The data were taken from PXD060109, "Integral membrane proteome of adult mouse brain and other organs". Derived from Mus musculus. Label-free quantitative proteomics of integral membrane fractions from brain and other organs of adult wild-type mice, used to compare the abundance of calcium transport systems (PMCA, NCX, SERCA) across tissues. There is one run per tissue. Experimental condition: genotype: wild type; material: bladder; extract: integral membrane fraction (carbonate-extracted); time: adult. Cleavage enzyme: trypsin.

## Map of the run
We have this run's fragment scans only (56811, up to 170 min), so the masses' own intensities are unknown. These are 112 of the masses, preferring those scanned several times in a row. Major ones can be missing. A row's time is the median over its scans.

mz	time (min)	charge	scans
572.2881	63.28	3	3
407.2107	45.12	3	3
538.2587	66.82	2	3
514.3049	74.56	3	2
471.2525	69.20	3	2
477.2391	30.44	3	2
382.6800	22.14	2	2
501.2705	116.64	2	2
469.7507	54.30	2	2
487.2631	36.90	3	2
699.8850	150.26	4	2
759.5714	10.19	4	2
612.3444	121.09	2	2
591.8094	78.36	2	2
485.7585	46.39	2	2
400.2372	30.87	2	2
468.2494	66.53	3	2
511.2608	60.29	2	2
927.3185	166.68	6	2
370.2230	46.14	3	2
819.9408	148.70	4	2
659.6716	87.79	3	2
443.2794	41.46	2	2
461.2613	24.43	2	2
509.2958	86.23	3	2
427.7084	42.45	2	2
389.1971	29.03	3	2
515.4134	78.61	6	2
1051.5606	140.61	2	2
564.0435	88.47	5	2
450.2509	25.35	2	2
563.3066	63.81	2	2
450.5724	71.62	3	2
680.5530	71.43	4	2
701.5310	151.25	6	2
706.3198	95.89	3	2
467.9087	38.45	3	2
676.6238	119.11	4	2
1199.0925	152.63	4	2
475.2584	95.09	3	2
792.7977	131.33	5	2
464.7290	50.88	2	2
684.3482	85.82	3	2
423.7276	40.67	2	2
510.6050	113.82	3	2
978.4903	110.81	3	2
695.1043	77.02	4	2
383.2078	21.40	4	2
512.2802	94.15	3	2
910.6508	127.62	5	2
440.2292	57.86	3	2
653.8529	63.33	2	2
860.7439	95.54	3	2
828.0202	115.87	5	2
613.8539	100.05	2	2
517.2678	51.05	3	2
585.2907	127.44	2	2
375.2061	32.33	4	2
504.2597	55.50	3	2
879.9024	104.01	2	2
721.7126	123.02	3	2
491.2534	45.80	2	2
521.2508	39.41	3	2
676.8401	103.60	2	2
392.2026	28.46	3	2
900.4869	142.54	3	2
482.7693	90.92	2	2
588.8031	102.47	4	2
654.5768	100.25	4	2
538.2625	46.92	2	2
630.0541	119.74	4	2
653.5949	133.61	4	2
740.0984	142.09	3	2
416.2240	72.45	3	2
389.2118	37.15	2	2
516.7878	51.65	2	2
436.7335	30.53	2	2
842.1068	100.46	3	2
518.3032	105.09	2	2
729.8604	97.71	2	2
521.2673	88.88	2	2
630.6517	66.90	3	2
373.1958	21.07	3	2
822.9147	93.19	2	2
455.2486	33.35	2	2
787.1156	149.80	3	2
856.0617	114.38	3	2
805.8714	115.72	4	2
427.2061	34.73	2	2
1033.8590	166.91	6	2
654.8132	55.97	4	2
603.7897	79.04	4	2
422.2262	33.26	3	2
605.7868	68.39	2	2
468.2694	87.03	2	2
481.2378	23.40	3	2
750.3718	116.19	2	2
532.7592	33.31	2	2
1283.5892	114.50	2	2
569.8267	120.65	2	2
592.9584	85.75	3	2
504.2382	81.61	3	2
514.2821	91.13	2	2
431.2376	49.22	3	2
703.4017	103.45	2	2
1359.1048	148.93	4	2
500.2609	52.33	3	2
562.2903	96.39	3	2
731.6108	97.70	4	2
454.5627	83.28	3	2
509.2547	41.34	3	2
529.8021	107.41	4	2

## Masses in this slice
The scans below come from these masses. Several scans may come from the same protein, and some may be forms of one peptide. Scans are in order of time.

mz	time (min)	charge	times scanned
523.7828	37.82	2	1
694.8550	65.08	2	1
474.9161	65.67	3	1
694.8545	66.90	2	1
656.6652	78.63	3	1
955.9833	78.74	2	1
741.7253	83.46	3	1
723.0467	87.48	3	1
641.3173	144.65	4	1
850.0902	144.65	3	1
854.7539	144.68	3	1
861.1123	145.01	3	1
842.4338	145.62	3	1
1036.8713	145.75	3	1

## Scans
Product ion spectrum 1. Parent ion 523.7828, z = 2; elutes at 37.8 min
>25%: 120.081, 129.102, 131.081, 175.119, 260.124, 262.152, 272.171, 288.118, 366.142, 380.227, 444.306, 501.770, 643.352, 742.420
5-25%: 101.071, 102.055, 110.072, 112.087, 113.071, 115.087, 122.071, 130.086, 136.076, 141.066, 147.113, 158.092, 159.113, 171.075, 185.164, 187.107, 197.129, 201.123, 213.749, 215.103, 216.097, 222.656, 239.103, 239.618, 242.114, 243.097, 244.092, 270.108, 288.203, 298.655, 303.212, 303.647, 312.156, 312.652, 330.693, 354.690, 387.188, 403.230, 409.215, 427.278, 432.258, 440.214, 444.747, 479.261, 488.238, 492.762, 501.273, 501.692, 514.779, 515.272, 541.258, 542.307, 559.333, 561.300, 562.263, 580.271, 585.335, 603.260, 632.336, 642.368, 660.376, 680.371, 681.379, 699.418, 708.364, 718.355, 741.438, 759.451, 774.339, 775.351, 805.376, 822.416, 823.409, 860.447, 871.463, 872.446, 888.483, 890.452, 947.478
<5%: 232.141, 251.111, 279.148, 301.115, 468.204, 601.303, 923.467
Sequence: [Carbamidomethyl]-TEVTDLRR - 0.80
From: Keratin, type I cytoskeletal 19 (Krt19, P19001) (or a close relative), if the peptide is right
Peak labels:
102.055	imm(E)
112.087	imm(R-17)
131.081	a1
158.092	y1-17
175.119	y1
260.124	a2
270.108	b2-18
288.118	b2
330.693	y5^2
380.227	y6^2
387.188	b3
427.278	y3-17
444.306	y3
444.747	y7^2
488.238	b4
514.779	precursor-18^2
515.272	precursor-17^2
542.307	y4-17
559.333	y4
603.260	b5
642.368	y5-18
643.352	y5-17
660.376	y5
741.438	y6-18
742.420	y6-17
759.451	y6
871.463	y7-17
872.446	b7
888.483	y7

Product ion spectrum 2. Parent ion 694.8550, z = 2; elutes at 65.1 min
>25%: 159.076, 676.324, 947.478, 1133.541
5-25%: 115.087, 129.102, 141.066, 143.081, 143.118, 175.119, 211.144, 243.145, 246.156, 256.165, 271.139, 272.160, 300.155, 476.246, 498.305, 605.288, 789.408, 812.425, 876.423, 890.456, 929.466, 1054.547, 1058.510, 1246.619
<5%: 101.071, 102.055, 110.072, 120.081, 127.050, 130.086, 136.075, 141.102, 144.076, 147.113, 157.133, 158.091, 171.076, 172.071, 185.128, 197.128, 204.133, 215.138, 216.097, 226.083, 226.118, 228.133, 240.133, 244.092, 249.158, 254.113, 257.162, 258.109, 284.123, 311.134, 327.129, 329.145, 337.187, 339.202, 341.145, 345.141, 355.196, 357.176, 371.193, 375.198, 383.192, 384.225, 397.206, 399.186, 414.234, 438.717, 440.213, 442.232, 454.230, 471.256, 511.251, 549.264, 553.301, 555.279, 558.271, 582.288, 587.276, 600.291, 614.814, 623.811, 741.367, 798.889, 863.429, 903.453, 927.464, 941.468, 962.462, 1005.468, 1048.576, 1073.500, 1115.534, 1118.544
Sequence: AALE[Carbamidomethyl]GTLAETEAR - 0.90
From: Keratin, type I cytoskeletal 19 (Krt19, P19001) (or a close relative)
Peak labels:
102.055	imm(E)
115.087	a2
141.066	int(GT-18)
143.081	b2
157.133	int(AL-28)
158.091	y1-17
159.076	int(GT)
175.119	y1
185.128	int(AL)
197.128	int(TL-18)
215.138	int(TL)
216.097	int(E[Carbamidomethyl]G-28)
226.083	int(E[Carbamidomethyl]G-18)
244.092	int(E[Carbamidomethyl]G)
246.156	y2
256.165	b3
272.160	int(GTL)
300.155	int(LE[Carbamidomethyl])
327.129	int(E[Carbamidomethyl]GT-18)
345.141	int(E[Carbamidomethyl]GT)
357.176	int(LE[Carbamidomethyl]G)
371.193	int(ALE[Carbamidomethyl])
375.198	y3
414.234	a4
442.232	b4
476.246	y4
558.271	y10-18^2
582.288	b6-18
587.276	y5-18
605.288	y5
614.814	y11-18^2
623.811	y11^2
676.324	y6
789.408	y7
890.456	y8
929.466	y9-18
947.478	y9
1115.534	y10-18
1133.541	y10
1246.619	y11

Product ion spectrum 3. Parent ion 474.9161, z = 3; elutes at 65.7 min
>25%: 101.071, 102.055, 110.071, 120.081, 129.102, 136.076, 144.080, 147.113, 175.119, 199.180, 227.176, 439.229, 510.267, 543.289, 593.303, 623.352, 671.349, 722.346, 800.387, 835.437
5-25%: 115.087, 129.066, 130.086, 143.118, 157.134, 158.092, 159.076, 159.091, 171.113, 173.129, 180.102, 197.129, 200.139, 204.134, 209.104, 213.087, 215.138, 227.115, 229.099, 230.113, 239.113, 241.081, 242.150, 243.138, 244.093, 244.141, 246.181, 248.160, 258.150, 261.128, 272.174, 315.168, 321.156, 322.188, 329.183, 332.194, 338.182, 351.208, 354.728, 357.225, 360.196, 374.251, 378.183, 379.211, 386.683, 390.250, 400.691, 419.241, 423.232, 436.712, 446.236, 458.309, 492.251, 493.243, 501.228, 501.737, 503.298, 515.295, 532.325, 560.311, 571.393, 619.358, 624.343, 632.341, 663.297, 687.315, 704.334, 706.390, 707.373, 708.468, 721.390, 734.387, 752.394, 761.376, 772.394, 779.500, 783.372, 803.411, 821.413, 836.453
Sequence: SRLE[Carbamidomethyl]QEIATYR - 0.75
From: Keratin, type I cytoskeletal 19 (Krt19, P19001) (or a close relative), if the peptide is right
Peak labels:
101.071	imm(Q)
102.055	imm(E)
136.076	imm(Y)
158.092	y1-17
175.119	y1
227.115	b2-17
244.141	b2
321.156	y2-17
338.182	y2
357.225	b3
439.229	y3
492.251	y4-18
493.243	y4-17
510.267	y4
515.295	a4
543.289	b4
623.352	y5
671.349	b5
734.387	y6-18
752.394	y6
772.394	a6
800.387	b6

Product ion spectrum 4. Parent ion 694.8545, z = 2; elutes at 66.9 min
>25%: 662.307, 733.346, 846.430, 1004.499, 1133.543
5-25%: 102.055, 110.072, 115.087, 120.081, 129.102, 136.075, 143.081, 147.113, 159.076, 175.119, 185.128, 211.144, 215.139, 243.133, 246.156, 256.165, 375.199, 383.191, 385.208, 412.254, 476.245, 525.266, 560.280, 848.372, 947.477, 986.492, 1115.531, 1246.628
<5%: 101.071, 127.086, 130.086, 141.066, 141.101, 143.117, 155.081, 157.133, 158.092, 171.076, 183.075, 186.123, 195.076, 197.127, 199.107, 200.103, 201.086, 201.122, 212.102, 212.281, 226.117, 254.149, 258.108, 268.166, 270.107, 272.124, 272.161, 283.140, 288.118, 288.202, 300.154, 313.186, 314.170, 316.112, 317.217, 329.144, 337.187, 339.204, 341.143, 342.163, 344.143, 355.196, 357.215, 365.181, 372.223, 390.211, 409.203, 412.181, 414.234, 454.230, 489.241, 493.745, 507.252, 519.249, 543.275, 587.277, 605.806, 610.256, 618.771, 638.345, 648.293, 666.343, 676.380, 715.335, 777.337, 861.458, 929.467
Same precursor as scan 2, but 2 min later. A modification may sit on another residue here, which would move the fragments between the two sites. The peaks in common include that scan's b2, b3, y1, y2, y3, y4, y10 and y11.
Sequence: AALEGTLAE[Carbamidomethyl]TEAR - 0.90
From: Keratin, type I cytoskeletal 19 (Krt19, P19001) (or a close relative)
Peak labels:
102.055	imm(E)
115.087	a2
141.066	int(GT-18)
143.081	b2
157.133	int(AL-28)
158.092	y1-17
159.076	int(GT)
175.119	y1
183.075	int(EA-18)
185.128	int(AL)
197.127	int(TL-18)
201.086	int(EA)
215.139	int(TL)
243.133	int(LE)
246.156	y2
254.149	int(GTL-18)
256.165	b3
258.108	int(AE[Carbamidomethyl])
270.107	int(E[Carbamidomethyl]T-18)
272.161	int(GTL)
288.118	int(E[Carbamidomethyl]T)
300.154	int(LEG)
314.170	int(ALE)
357.215	a4
375.199	y3
385.208	b4
476.245	y4
493.745	y9-18^2
525.266	b6-18
543.275	b6
638.345	b7-18
662.307	y5
715.335	y6-18
733.346	y6
846.430	y7
929.467	y8-18
947.477	y8
986.492	y9-18
1004.499	y9
1115.531	y10-18
1133.543	y10
1246.628	y11

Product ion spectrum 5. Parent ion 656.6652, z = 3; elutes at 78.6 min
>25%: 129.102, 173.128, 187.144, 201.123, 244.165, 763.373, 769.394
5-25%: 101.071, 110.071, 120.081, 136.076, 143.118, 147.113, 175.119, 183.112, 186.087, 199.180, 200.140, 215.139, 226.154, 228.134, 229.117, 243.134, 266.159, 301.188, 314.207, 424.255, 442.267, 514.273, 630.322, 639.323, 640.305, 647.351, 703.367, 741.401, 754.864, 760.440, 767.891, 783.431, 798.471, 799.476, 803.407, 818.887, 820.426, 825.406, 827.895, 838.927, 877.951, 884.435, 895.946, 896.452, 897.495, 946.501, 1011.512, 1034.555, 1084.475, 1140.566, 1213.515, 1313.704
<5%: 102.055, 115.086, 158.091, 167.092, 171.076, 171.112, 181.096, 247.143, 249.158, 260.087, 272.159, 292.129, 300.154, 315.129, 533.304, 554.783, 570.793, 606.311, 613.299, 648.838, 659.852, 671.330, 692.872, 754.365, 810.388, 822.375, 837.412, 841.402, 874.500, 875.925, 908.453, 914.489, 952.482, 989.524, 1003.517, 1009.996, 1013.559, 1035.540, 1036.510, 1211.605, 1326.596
Sequence: SLLEGQEAH[Carbamidomethyl]YNNLPTPK - 0.75
From: Keratin, type I cytoskeletal 19 (Krt19, P19001) (or a close relative), if the peptide is right
Peak labels:
101.071	imm(Q)
102.055	imm(E)
110.071	imm(H)
129.102	y1-18
136.076	imm(Y)
147.113	y1
158.091	int(GQ-28)
173.128	a2
183.112	b2-18
186.087	int(GQ)
200.140	int(NL-28)
201.123	b2
215.139	int(LE-28)
226.154	y2-18
228.134	int(NL)
243.134	int(LE)
244.165	y2
300.154	int(LEG)
314.207	b3
315.129	int(EGQ)
424.255	y4-18
442.267	y4
570.793	y9^2
606.311	y10^2
754.365	y13-18^2
754.864	b13-18^2
763.373	y13^2
783.431	y7
818.887	y14-18^2
827.895	y14^2
875.925	y15-17^2
884.435	y15^2
946.501	y8
1211.605	y10

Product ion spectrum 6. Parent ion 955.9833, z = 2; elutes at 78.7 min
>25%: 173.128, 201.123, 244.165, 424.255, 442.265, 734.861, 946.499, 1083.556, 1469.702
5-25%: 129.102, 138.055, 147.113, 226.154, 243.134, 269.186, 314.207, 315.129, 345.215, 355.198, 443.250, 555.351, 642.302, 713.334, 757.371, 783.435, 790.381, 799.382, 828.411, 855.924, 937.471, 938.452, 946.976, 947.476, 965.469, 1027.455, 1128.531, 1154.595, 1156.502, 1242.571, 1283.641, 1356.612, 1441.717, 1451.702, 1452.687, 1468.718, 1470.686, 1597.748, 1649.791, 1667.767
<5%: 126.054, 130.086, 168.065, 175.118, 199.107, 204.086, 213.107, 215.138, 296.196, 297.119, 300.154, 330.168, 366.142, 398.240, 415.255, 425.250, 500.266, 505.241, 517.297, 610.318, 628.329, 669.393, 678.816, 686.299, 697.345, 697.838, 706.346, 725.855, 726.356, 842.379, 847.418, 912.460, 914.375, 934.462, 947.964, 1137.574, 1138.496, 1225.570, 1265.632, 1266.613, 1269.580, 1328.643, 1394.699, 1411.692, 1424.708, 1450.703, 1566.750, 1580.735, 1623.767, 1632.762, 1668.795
Sequence: SLLEGQEAHYNNLPTPK - 0.99
From: Keratin, type I cytoskeletal 19 (Krt19, P19001) (or a close relative)
Peak labels:
129.102	y1-18
130.086	y1-17
147.113	y1
173.128	a2
199.107	int(PT)
201.123	b2
215.138	int(LE-28)
226.154	y2-18
243.134	int(LE)
244.165	y2
296.196	b3-18
297.119	int(EGQ-18)
300.154	int(LEG)
314.207	b3
315.129	int(EGQ)
345.215	y3
415.255	a4
424.255	y4-18
442.265	y4
443.250	b4
500.266	b5
505.241	int(YNNL)
555.351	y5
610.318	b6-18
628.329	b6
669.393	y6
678.816	b12^2
697.345	y12-18^2
697.838	y12-17^2
706.346	y12^2
725.855	y13-18^2
726.356	b13-18^2
734.861	y13^2
757.371	b7
783.435	y7
790.381	y14-18^2
799.382	y14^2
828.411	b8
847.418	y15-17^2
855.924	y15^2
912.460	y16^2
937.471	a9
946.499	y8
946.976	precursor-18^2
947.476	precursor-17^2
965.469	b9
1083.556	y9
1128.531	b10
1137.574	y10-17
1154.595	y10
1242.571	b11
1265.632	y11-18
1266.613	y11-17
1283.641	y11
1356.612	b12
1411.692	y12
1450.703	y13-18
1451.702	b13-18
1452.687	b13-17
1468.718	y13
1469.702	b13
1566.750	b14
1580.735	y14-17
1597.748	y14
1649.791	b15-18

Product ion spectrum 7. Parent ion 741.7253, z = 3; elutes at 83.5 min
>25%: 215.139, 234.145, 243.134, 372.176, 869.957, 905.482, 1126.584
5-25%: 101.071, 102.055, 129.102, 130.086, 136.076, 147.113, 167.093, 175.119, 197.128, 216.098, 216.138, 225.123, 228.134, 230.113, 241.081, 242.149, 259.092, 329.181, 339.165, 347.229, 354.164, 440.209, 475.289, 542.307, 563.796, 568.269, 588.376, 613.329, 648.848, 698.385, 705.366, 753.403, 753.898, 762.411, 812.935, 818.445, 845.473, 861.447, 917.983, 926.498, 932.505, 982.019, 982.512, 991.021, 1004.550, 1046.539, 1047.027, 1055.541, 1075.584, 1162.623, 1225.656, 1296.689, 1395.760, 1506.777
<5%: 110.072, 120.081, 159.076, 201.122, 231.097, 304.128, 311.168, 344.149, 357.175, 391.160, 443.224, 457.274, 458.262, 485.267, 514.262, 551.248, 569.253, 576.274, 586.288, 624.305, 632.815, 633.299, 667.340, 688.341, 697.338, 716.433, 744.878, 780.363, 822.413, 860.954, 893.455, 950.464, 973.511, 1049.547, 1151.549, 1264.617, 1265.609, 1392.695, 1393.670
Sequence: IEELNTQVAVH[Carbamidomethyl]SEQIQISK - 0.90
From: Keratin, type I cytoskeletal 19 (Krt19, P19001) (or a close relative)
Peak labels:
101.071	imm(Q)
102.055	imm(E)
110.072	imm(H)
129.102	y1-18
130.086	y1-17
147.113	y1
201.122	int(IS)
215.139	a2
216.098	int(NT)
225.123	b2-18
228.134	int(LN)
230.113	int(TQ)
231.097	int(EE-28)
234.145	y2
241.081	int(EE-18)
242.149	int(QI)
243.134	b2
259.092	int(EE)
329.181	int(LNT)
339.165	int(ELN-18)
347.229	y3
354.164	b3-18
357.175	int(ELN)
372.176	b3
443.224	int(NTQV)
457.274	y4-18
458.262	y4-17
475.289	y4
563.796	y9^2
588.376	y5
613.329	y10^2
648.848	y11^2
698.385	y12^2
716.433	y6
753.403	y13-18^2
753.898	y13-17^2
762.411	y13^2
812.935	y14^2
845.473	y7
860.954	y15-18^2
861.447	y15-17^2
869.957	y15^2
917.983	y16-17^2
926.498	y16^2
932.505	y8
982.019	y17-18^2
982.512	y17-17^2
991.021	y17^2
1046.539	y18-18^2
1047.027	y18-17^2
1055.541	y18^2
1126.584	y9
1225.656	y10
1296.689	y11
1395.760	y12
1506.777	y13-17

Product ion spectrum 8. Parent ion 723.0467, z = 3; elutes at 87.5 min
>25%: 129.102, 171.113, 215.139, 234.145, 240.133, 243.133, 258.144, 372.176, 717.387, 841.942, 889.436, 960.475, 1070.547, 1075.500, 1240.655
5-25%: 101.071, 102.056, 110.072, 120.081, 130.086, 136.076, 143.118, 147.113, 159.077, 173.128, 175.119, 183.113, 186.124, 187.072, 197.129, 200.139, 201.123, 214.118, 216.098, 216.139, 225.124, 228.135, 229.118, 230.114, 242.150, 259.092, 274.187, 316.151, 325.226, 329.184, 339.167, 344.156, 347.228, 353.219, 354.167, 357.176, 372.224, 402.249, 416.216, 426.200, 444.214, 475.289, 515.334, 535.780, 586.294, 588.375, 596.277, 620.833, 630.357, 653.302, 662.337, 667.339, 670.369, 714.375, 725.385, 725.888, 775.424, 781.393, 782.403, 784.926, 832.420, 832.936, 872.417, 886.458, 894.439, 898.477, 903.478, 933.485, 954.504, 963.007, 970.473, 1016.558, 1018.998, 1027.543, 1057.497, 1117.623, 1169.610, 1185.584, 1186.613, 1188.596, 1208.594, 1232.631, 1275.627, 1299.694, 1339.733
Relative to scan 7, this peptide measures about 56.04 Da lighter. Shared peaks include that scan's b2, b3, y1, y2, y3, y4 and y5. Moved by the same mass, divided by the ion's charge: scan 7's y9 to 1070.547, y9^2 to 535.780, y10 to 1169.610, y11 to 1240.655, y11^2 to 620.833.
Sequence: IEELNTQVAVHSEQ[Deamidated]IQISK - 0.95
From: Keratin, type I cytoskeletal 19 (Krt19, P19001) (or a close relative)
Peak labels:
101.071	imm(Q)
102.056	imm(E)
110.072	imm(H)
129.102	y1-18
130.086	y1-17
147.113	y1
215.139	a2
225.124	b2-18
234.145	y2
243.133	b2
329.184	int(LNT)
339.167	int(ELN-18)
344.156	int(NTQ)
347.228	y3
354.167	b3-18
357.176	int(ELN)
372.176	b3
475.289	y4
535.780	y9^2
588.375	y5
620.833	y11^2
670.369	y12^2
725.385	y13-18^2
725.888	y13-17^2
781.393	b14-18^2
784.926	y14^2
832.936	y15-18^2
841.942	y15^2
898.477	y16^2
933.485	y8
954.504	y17-17^2
963.007	y17^2
1018.998	y18-17^2
1027.543	y18^2
1070.547	y9
1169.610	y10
1240.655	y11
1339.733	y12

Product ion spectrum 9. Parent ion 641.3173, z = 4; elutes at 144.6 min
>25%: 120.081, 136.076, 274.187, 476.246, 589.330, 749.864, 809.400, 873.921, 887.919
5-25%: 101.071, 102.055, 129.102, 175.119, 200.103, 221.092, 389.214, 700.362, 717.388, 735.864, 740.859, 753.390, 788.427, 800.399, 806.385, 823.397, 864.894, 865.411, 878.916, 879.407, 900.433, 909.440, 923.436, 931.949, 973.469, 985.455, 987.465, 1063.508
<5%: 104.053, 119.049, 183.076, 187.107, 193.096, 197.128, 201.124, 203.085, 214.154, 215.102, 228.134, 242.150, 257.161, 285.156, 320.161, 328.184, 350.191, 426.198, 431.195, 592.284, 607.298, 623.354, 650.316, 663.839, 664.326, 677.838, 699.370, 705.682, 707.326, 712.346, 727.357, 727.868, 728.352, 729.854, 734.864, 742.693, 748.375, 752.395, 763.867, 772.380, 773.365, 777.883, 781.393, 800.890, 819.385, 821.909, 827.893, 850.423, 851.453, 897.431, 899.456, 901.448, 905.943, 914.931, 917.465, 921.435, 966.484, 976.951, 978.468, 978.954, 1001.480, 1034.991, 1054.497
Sequence: YGVQLSQIQSVISGFEAQLSDVR with a calcium ion in place of two protons (+37.947 Da); the site is not settled - 0.90
From: Keratin, type I cytoskeletal 19 (Krt19, P19001) (or a close relative)
Peak labels:
101.071	imm(Q)
120.081	imm(F)
136.076	imm(Y)
175.119	y1
187.107	int(SV)
193.096	a2
200.103	int(AQ)
201.124	int(LS)
214.154	int(QL-28)
215.102	int(DV)
221.092	b2
228.134	int(VQ)
242.150	int(QL)
257.161	y2-17
274.187	y2
285.156	int(GVQ)
320.161	b3
350.191	y6-18^2
389.214	y3
431.195	b4-17
476.246	y4
589.330	y5
700.362	y6-17
717.388	y6
729.854	y13^2
773.365	y14^2
788.427	y7
1001.480	y18^2

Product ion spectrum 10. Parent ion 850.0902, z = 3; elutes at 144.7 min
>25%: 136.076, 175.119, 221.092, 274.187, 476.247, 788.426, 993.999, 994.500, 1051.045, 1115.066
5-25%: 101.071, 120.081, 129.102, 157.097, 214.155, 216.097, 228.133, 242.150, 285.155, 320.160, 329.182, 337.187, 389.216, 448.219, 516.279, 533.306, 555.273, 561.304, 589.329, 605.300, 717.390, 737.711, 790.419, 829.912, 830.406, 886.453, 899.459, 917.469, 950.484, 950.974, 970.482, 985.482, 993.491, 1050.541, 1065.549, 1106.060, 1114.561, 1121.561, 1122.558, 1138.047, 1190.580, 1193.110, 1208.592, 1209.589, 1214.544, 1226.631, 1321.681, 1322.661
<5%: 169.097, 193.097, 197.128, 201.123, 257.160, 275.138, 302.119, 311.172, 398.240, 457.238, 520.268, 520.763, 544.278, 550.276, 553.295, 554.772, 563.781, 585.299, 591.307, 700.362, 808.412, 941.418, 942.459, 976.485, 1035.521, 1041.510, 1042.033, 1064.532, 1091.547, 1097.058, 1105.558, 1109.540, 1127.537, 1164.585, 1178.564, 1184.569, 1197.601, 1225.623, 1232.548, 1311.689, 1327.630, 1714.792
Sequence: unknown

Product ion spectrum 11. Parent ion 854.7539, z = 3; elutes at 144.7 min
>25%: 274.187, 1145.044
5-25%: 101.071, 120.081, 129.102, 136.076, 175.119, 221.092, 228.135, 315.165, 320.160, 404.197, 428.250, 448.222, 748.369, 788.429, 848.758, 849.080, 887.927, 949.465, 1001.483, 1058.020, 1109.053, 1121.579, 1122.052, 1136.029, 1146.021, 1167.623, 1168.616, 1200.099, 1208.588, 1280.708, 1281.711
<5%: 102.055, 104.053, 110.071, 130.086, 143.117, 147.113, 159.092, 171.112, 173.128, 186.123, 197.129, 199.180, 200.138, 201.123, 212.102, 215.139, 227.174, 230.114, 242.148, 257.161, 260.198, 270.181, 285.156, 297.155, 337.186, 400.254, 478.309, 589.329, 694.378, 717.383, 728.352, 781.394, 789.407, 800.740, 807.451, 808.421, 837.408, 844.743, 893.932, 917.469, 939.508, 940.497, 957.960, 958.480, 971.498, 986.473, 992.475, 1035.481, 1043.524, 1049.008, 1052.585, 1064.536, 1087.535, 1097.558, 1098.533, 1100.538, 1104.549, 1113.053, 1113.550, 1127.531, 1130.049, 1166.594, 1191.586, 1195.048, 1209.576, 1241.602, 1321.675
Same neutral mass and time as scan 9, whose b2, b3, y2, y5, y6, y7 and y18^2 recur. So it is probably the same peptide, though this scan can't settle it alone.
Sequence: none found

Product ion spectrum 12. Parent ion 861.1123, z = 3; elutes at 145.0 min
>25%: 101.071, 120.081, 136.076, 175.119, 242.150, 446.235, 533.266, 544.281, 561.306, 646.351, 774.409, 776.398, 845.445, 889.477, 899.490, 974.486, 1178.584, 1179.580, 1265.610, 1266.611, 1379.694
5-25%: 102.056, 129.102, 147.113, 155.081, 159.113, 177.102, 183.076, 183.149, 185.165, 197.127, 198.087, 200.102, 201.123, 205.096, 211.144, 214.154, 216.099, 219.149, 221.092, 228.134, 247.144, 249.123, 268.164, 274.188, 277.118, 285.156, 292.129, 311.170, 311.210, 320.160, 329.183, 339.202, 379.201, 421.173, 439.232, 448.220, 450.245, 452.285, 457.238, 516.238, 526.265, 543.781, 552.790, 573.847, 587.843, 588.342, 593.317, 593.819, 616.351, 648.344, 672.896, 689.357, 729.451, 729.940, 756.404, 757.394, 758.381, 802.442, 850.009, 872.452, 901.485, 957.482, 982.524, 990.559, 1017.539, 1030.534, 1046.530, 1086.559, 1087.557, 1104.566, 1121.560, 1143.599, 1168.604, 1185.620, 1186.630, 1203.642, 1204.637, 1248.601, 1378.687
Compared with scan 9, this peptide measures about 19.07 Da heavier. Recurring here: scan 9's b2, b3, y1 and y2.
Sequence: YGVQLSQIQSVISGFEAQLSD[Carbamidomethyl]VR - 0.90
From: Keratin, type I cytoskeletal 19 (Krt19, P19001) (or a close relative)
Peak labels:
101.071	imm(Q)
102.056	imm(E)
120.081	imm(F)
136.076	imm(Y)
175.119	y1
177.102	int(GF-28)
198.087	int(SQ-18)
200.102	int(AQ)
201.123	int(LS)
205.096	int(GF)
214.154	int(QL-28)
216.099	int(SQ)
221.092	b2
228.134	int(VQ)
242.150	int(QL)
249.123	int(FE-28)
274.188	y2
277.118	int(FE)
285.156	int(GVQ)
292.129	int(SGF)
311.170	int(QLS-18)
320.160	b3
329.183	int(QLS)
379.201	y6-17^2
421.173	int(SGFE)
446.235	y3
448.220	b4
457.238	int(QLSQ)
516.238	y4-17
533.266	y4
544.281	b5-17
561.306	b5
646.351	y5
648.344	b6
756.404	y6-18
757.394	y6-17
758.381	b7-18
774.409	y6
776.398	b7
845.445	y7
872.452	b8-17
889.477	b8
974.486	y8
1017.539	b9
1086.559	b10-18
1087.557	b10-17
1104.566	b10
1121.560	y9
1178.584	y10
1179.580	y10+i
1185.620	b11-18
1203.642	b11
1204.637	b11+i
1248.601	y11-17
1265.610	y11
1266.611	y11+i
1378.687	y12

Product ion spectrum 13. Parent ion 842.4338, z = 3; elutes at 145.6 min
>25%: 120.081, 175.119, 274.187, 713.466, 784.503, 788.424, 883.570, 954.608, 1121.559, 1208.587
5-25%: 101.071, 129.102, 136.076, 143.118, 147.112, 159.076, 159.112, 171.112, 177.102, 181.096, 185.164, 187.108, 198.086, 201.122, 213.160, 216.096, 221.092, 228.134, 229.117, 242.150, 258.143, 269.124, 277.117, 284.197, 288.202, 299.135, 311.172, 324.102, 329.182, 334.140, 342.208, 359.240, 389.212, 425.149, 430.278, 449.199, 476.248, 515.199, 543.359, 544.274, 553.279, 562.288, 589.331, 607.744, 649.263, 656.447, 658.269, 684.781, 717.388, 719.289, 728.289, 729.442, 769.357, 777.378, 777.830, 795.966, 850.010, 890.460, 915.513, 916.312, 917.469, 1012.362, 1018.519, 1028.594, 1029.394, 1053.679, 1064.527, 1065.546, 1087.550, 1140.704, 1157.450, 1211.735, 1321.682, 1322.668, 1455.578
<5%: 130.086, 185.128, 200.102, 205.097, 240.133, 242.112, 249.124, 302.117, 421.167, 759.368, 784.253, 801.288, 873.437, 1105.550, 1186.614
Compared with scan 12, the neutral mass is about 56.04 Da lighter. The peaks in common include scan 12's b2, y1 and y2.
Sequence: YGVQ[Deamidated]LSQIQSVISGFEAQLSDVR - 0.95
From: Keratin, type I cytoskeletal 19 (Krt19, P19001) (or a close relative)
Peak labels:
101.071	imm(Q)
120.081	imm(F)
136.076	imm(Y)
175.119	y1
221.092	b2
240.133	int(ISG-18)
258.143	int(ISG)
274.187	y2
311.172	int(LSQ-18)
329.182	int(LSQ)
334.140	int(GFE)
389.212	y3
449.199	b4
476.248	y4
544.274	b5-18
562.288	b5
589.331	y5
717.388	y6
759.368	b7-18
777.378	b7
788.424	y7
873.437	b8-17
890.460	b8
917.469	y8
1018.519	b9
1064.527	y9
1087.550	b10-18
1105.550	b10
1121.559	y10
1186.614	b11-18
1208.587	y11
1321.682	y12

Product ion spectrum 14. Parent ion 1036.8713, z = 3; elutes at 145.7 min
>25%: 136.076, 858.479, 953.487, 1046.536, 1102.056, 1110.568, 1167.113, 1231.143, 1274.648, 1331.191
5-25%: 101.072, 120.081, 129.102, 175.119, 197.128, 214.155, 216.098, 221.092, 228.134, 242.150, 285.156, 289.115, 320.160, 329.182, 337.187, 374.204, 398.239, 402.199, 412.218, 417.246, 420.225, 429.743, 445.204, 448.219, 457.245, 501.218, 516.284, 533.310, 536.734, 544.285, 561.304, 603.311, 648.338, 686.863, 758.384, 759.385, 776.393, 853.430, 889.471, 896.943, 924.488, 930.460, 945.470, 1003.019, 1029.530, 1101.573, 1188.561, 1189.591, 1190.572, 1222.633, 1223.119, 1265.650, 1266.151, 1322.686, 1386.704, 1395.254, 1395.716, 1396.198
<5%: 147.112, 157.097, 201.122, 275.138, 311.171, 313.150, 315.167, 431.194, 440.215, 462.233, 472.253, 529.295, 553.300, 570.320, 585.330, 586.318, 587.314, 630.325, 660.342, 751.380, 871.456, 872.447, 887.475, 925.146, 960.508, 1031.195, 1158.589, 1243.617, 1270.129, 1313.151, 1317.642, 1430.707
Against scan 12, this peptide measures about 527.28 Da heavier. The peaks in common include that scan's b2, b3, b4, b5, b6, b7, b8 and y1.
Sequence: YGVQLSQIQSVISGFEAQLSDVRADIER - 0.99
From: Keratin, type I cytoskeletal 19 (Krt19, P19001) (or a close relative)
Peak labels:
101.072	imm(Q)
120.081	imm(F)
129.102	int(GV-28)
136.076	imm(Y)
157.097	int(GV)
175.119	y1
201.122	int(LS)
214.155	int(QL-28)
216.098	int(SQ)
221.092	b2
228.134	int(VQ)
242.150	int(QL)
285.156	int(GVQ)
311.171	int(QLS-18)
315.167	int(QSV)
320.160	b3
329.182	int(QLS)
398.239	int(GVQL)
417.246	y3
420.225	a4
429.743	y7^2
431.194	b4-17
448.219	b4
533.310	a5
561.304	b5
587.314	y10^2
603.311	y5
630.325	b6-18
648.338	b6
686.863	y12^2
751.380	y13^2
758.384	b7-18
776.393	b7
853.430	y15^2
858.479	y7
872.447	b8-17
889.471	b8
896.943	y16^2
953.487	y17^2
1003.019	y18^2
1031.195	precursor-17^3
1046.536	y19^2
1102.056	y20-17^2
1110.568	y20^2
1158.589	y21-17^2
1167.113	y21^2
1222.633	y22-17^2
1231.143	y22^2
1265.650	y23-18^2
1266.151	y23-17^2
1274.648	y23^2
1322.686	y24-17^2
1331.191	y24^2

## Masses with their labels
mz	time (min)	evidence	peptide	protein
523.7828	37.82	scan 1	[Carbamidomethyl]-TEVTDLRR (uncertain)	Krt19 (or a close relative), if the peptide is right
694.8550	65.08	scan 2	AALE[Carbamidomethyl]GTLAETEAR	Krt19 (or a close relative)
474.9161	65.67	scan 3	SRLE[Carbamidomethyl]QEIATYR (uncertain)	Krt19 (or a close relative), if the peptide is right
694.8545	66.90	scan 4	AALEGTLAE[Carbamidomethyl]TEAR	Krt19 (or a close relative)
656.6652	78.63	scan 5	SLLEGQEAH[Carbamidomethyl]YNNLPTPK (uncertain)	Krt19 (or a close relative), if the peptide is right
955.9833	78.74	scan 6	SLLEGQEAHYNNLPTPK	Krt19 (or a close relative)
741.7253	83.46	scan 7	IEELNTQVAVH[Carbamidomethyl]SEQIQISK	Krt19 (or a close relative)
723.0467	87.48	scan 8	IEELNTQVAVHSEQ[Deamidated]IQISK	Krt19 (or a close relative)
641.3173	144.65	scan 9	YGVQLSQIQSVISGFEAQLSDVR, carrying a calcium ion in place of two protons (+37.947 Da) at an undetermined site	Krt19 (or a close relative)
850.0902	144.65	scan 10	unknown	-
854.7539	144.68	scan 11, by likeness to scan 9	YGVQLSQIQSVISGFEAQLSDVR with a calcium ion in place of two protons (+37.947 Da) (unlocalised)	Krt19 (or a close relative)
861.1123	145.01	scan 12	YGVQLSQIQSVISGFEAQLSD[Carbamidomethyl]VR	Krt19 (or a close relative)
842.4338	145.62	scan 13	YGVQ[Deamidated]LSQIQSVISGFEAQLSDVR	Krt19 (or a close relative)
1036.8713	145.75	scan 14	YGVQLSQIQSVISGFEAQLSDVRADIER	Krt19 (or a close relative)

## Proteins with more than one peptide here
- Scans 2, 4, 6, 7, 8, 9, 12, 13 and 14: 5 peptides of Keratin, type I cytoskeletal 19 (Krt19, P19001). These scans cover residues 278-296, 321-361 and 385-401 of its 403 residues. Scans 1, 3 and 5 may belong here too.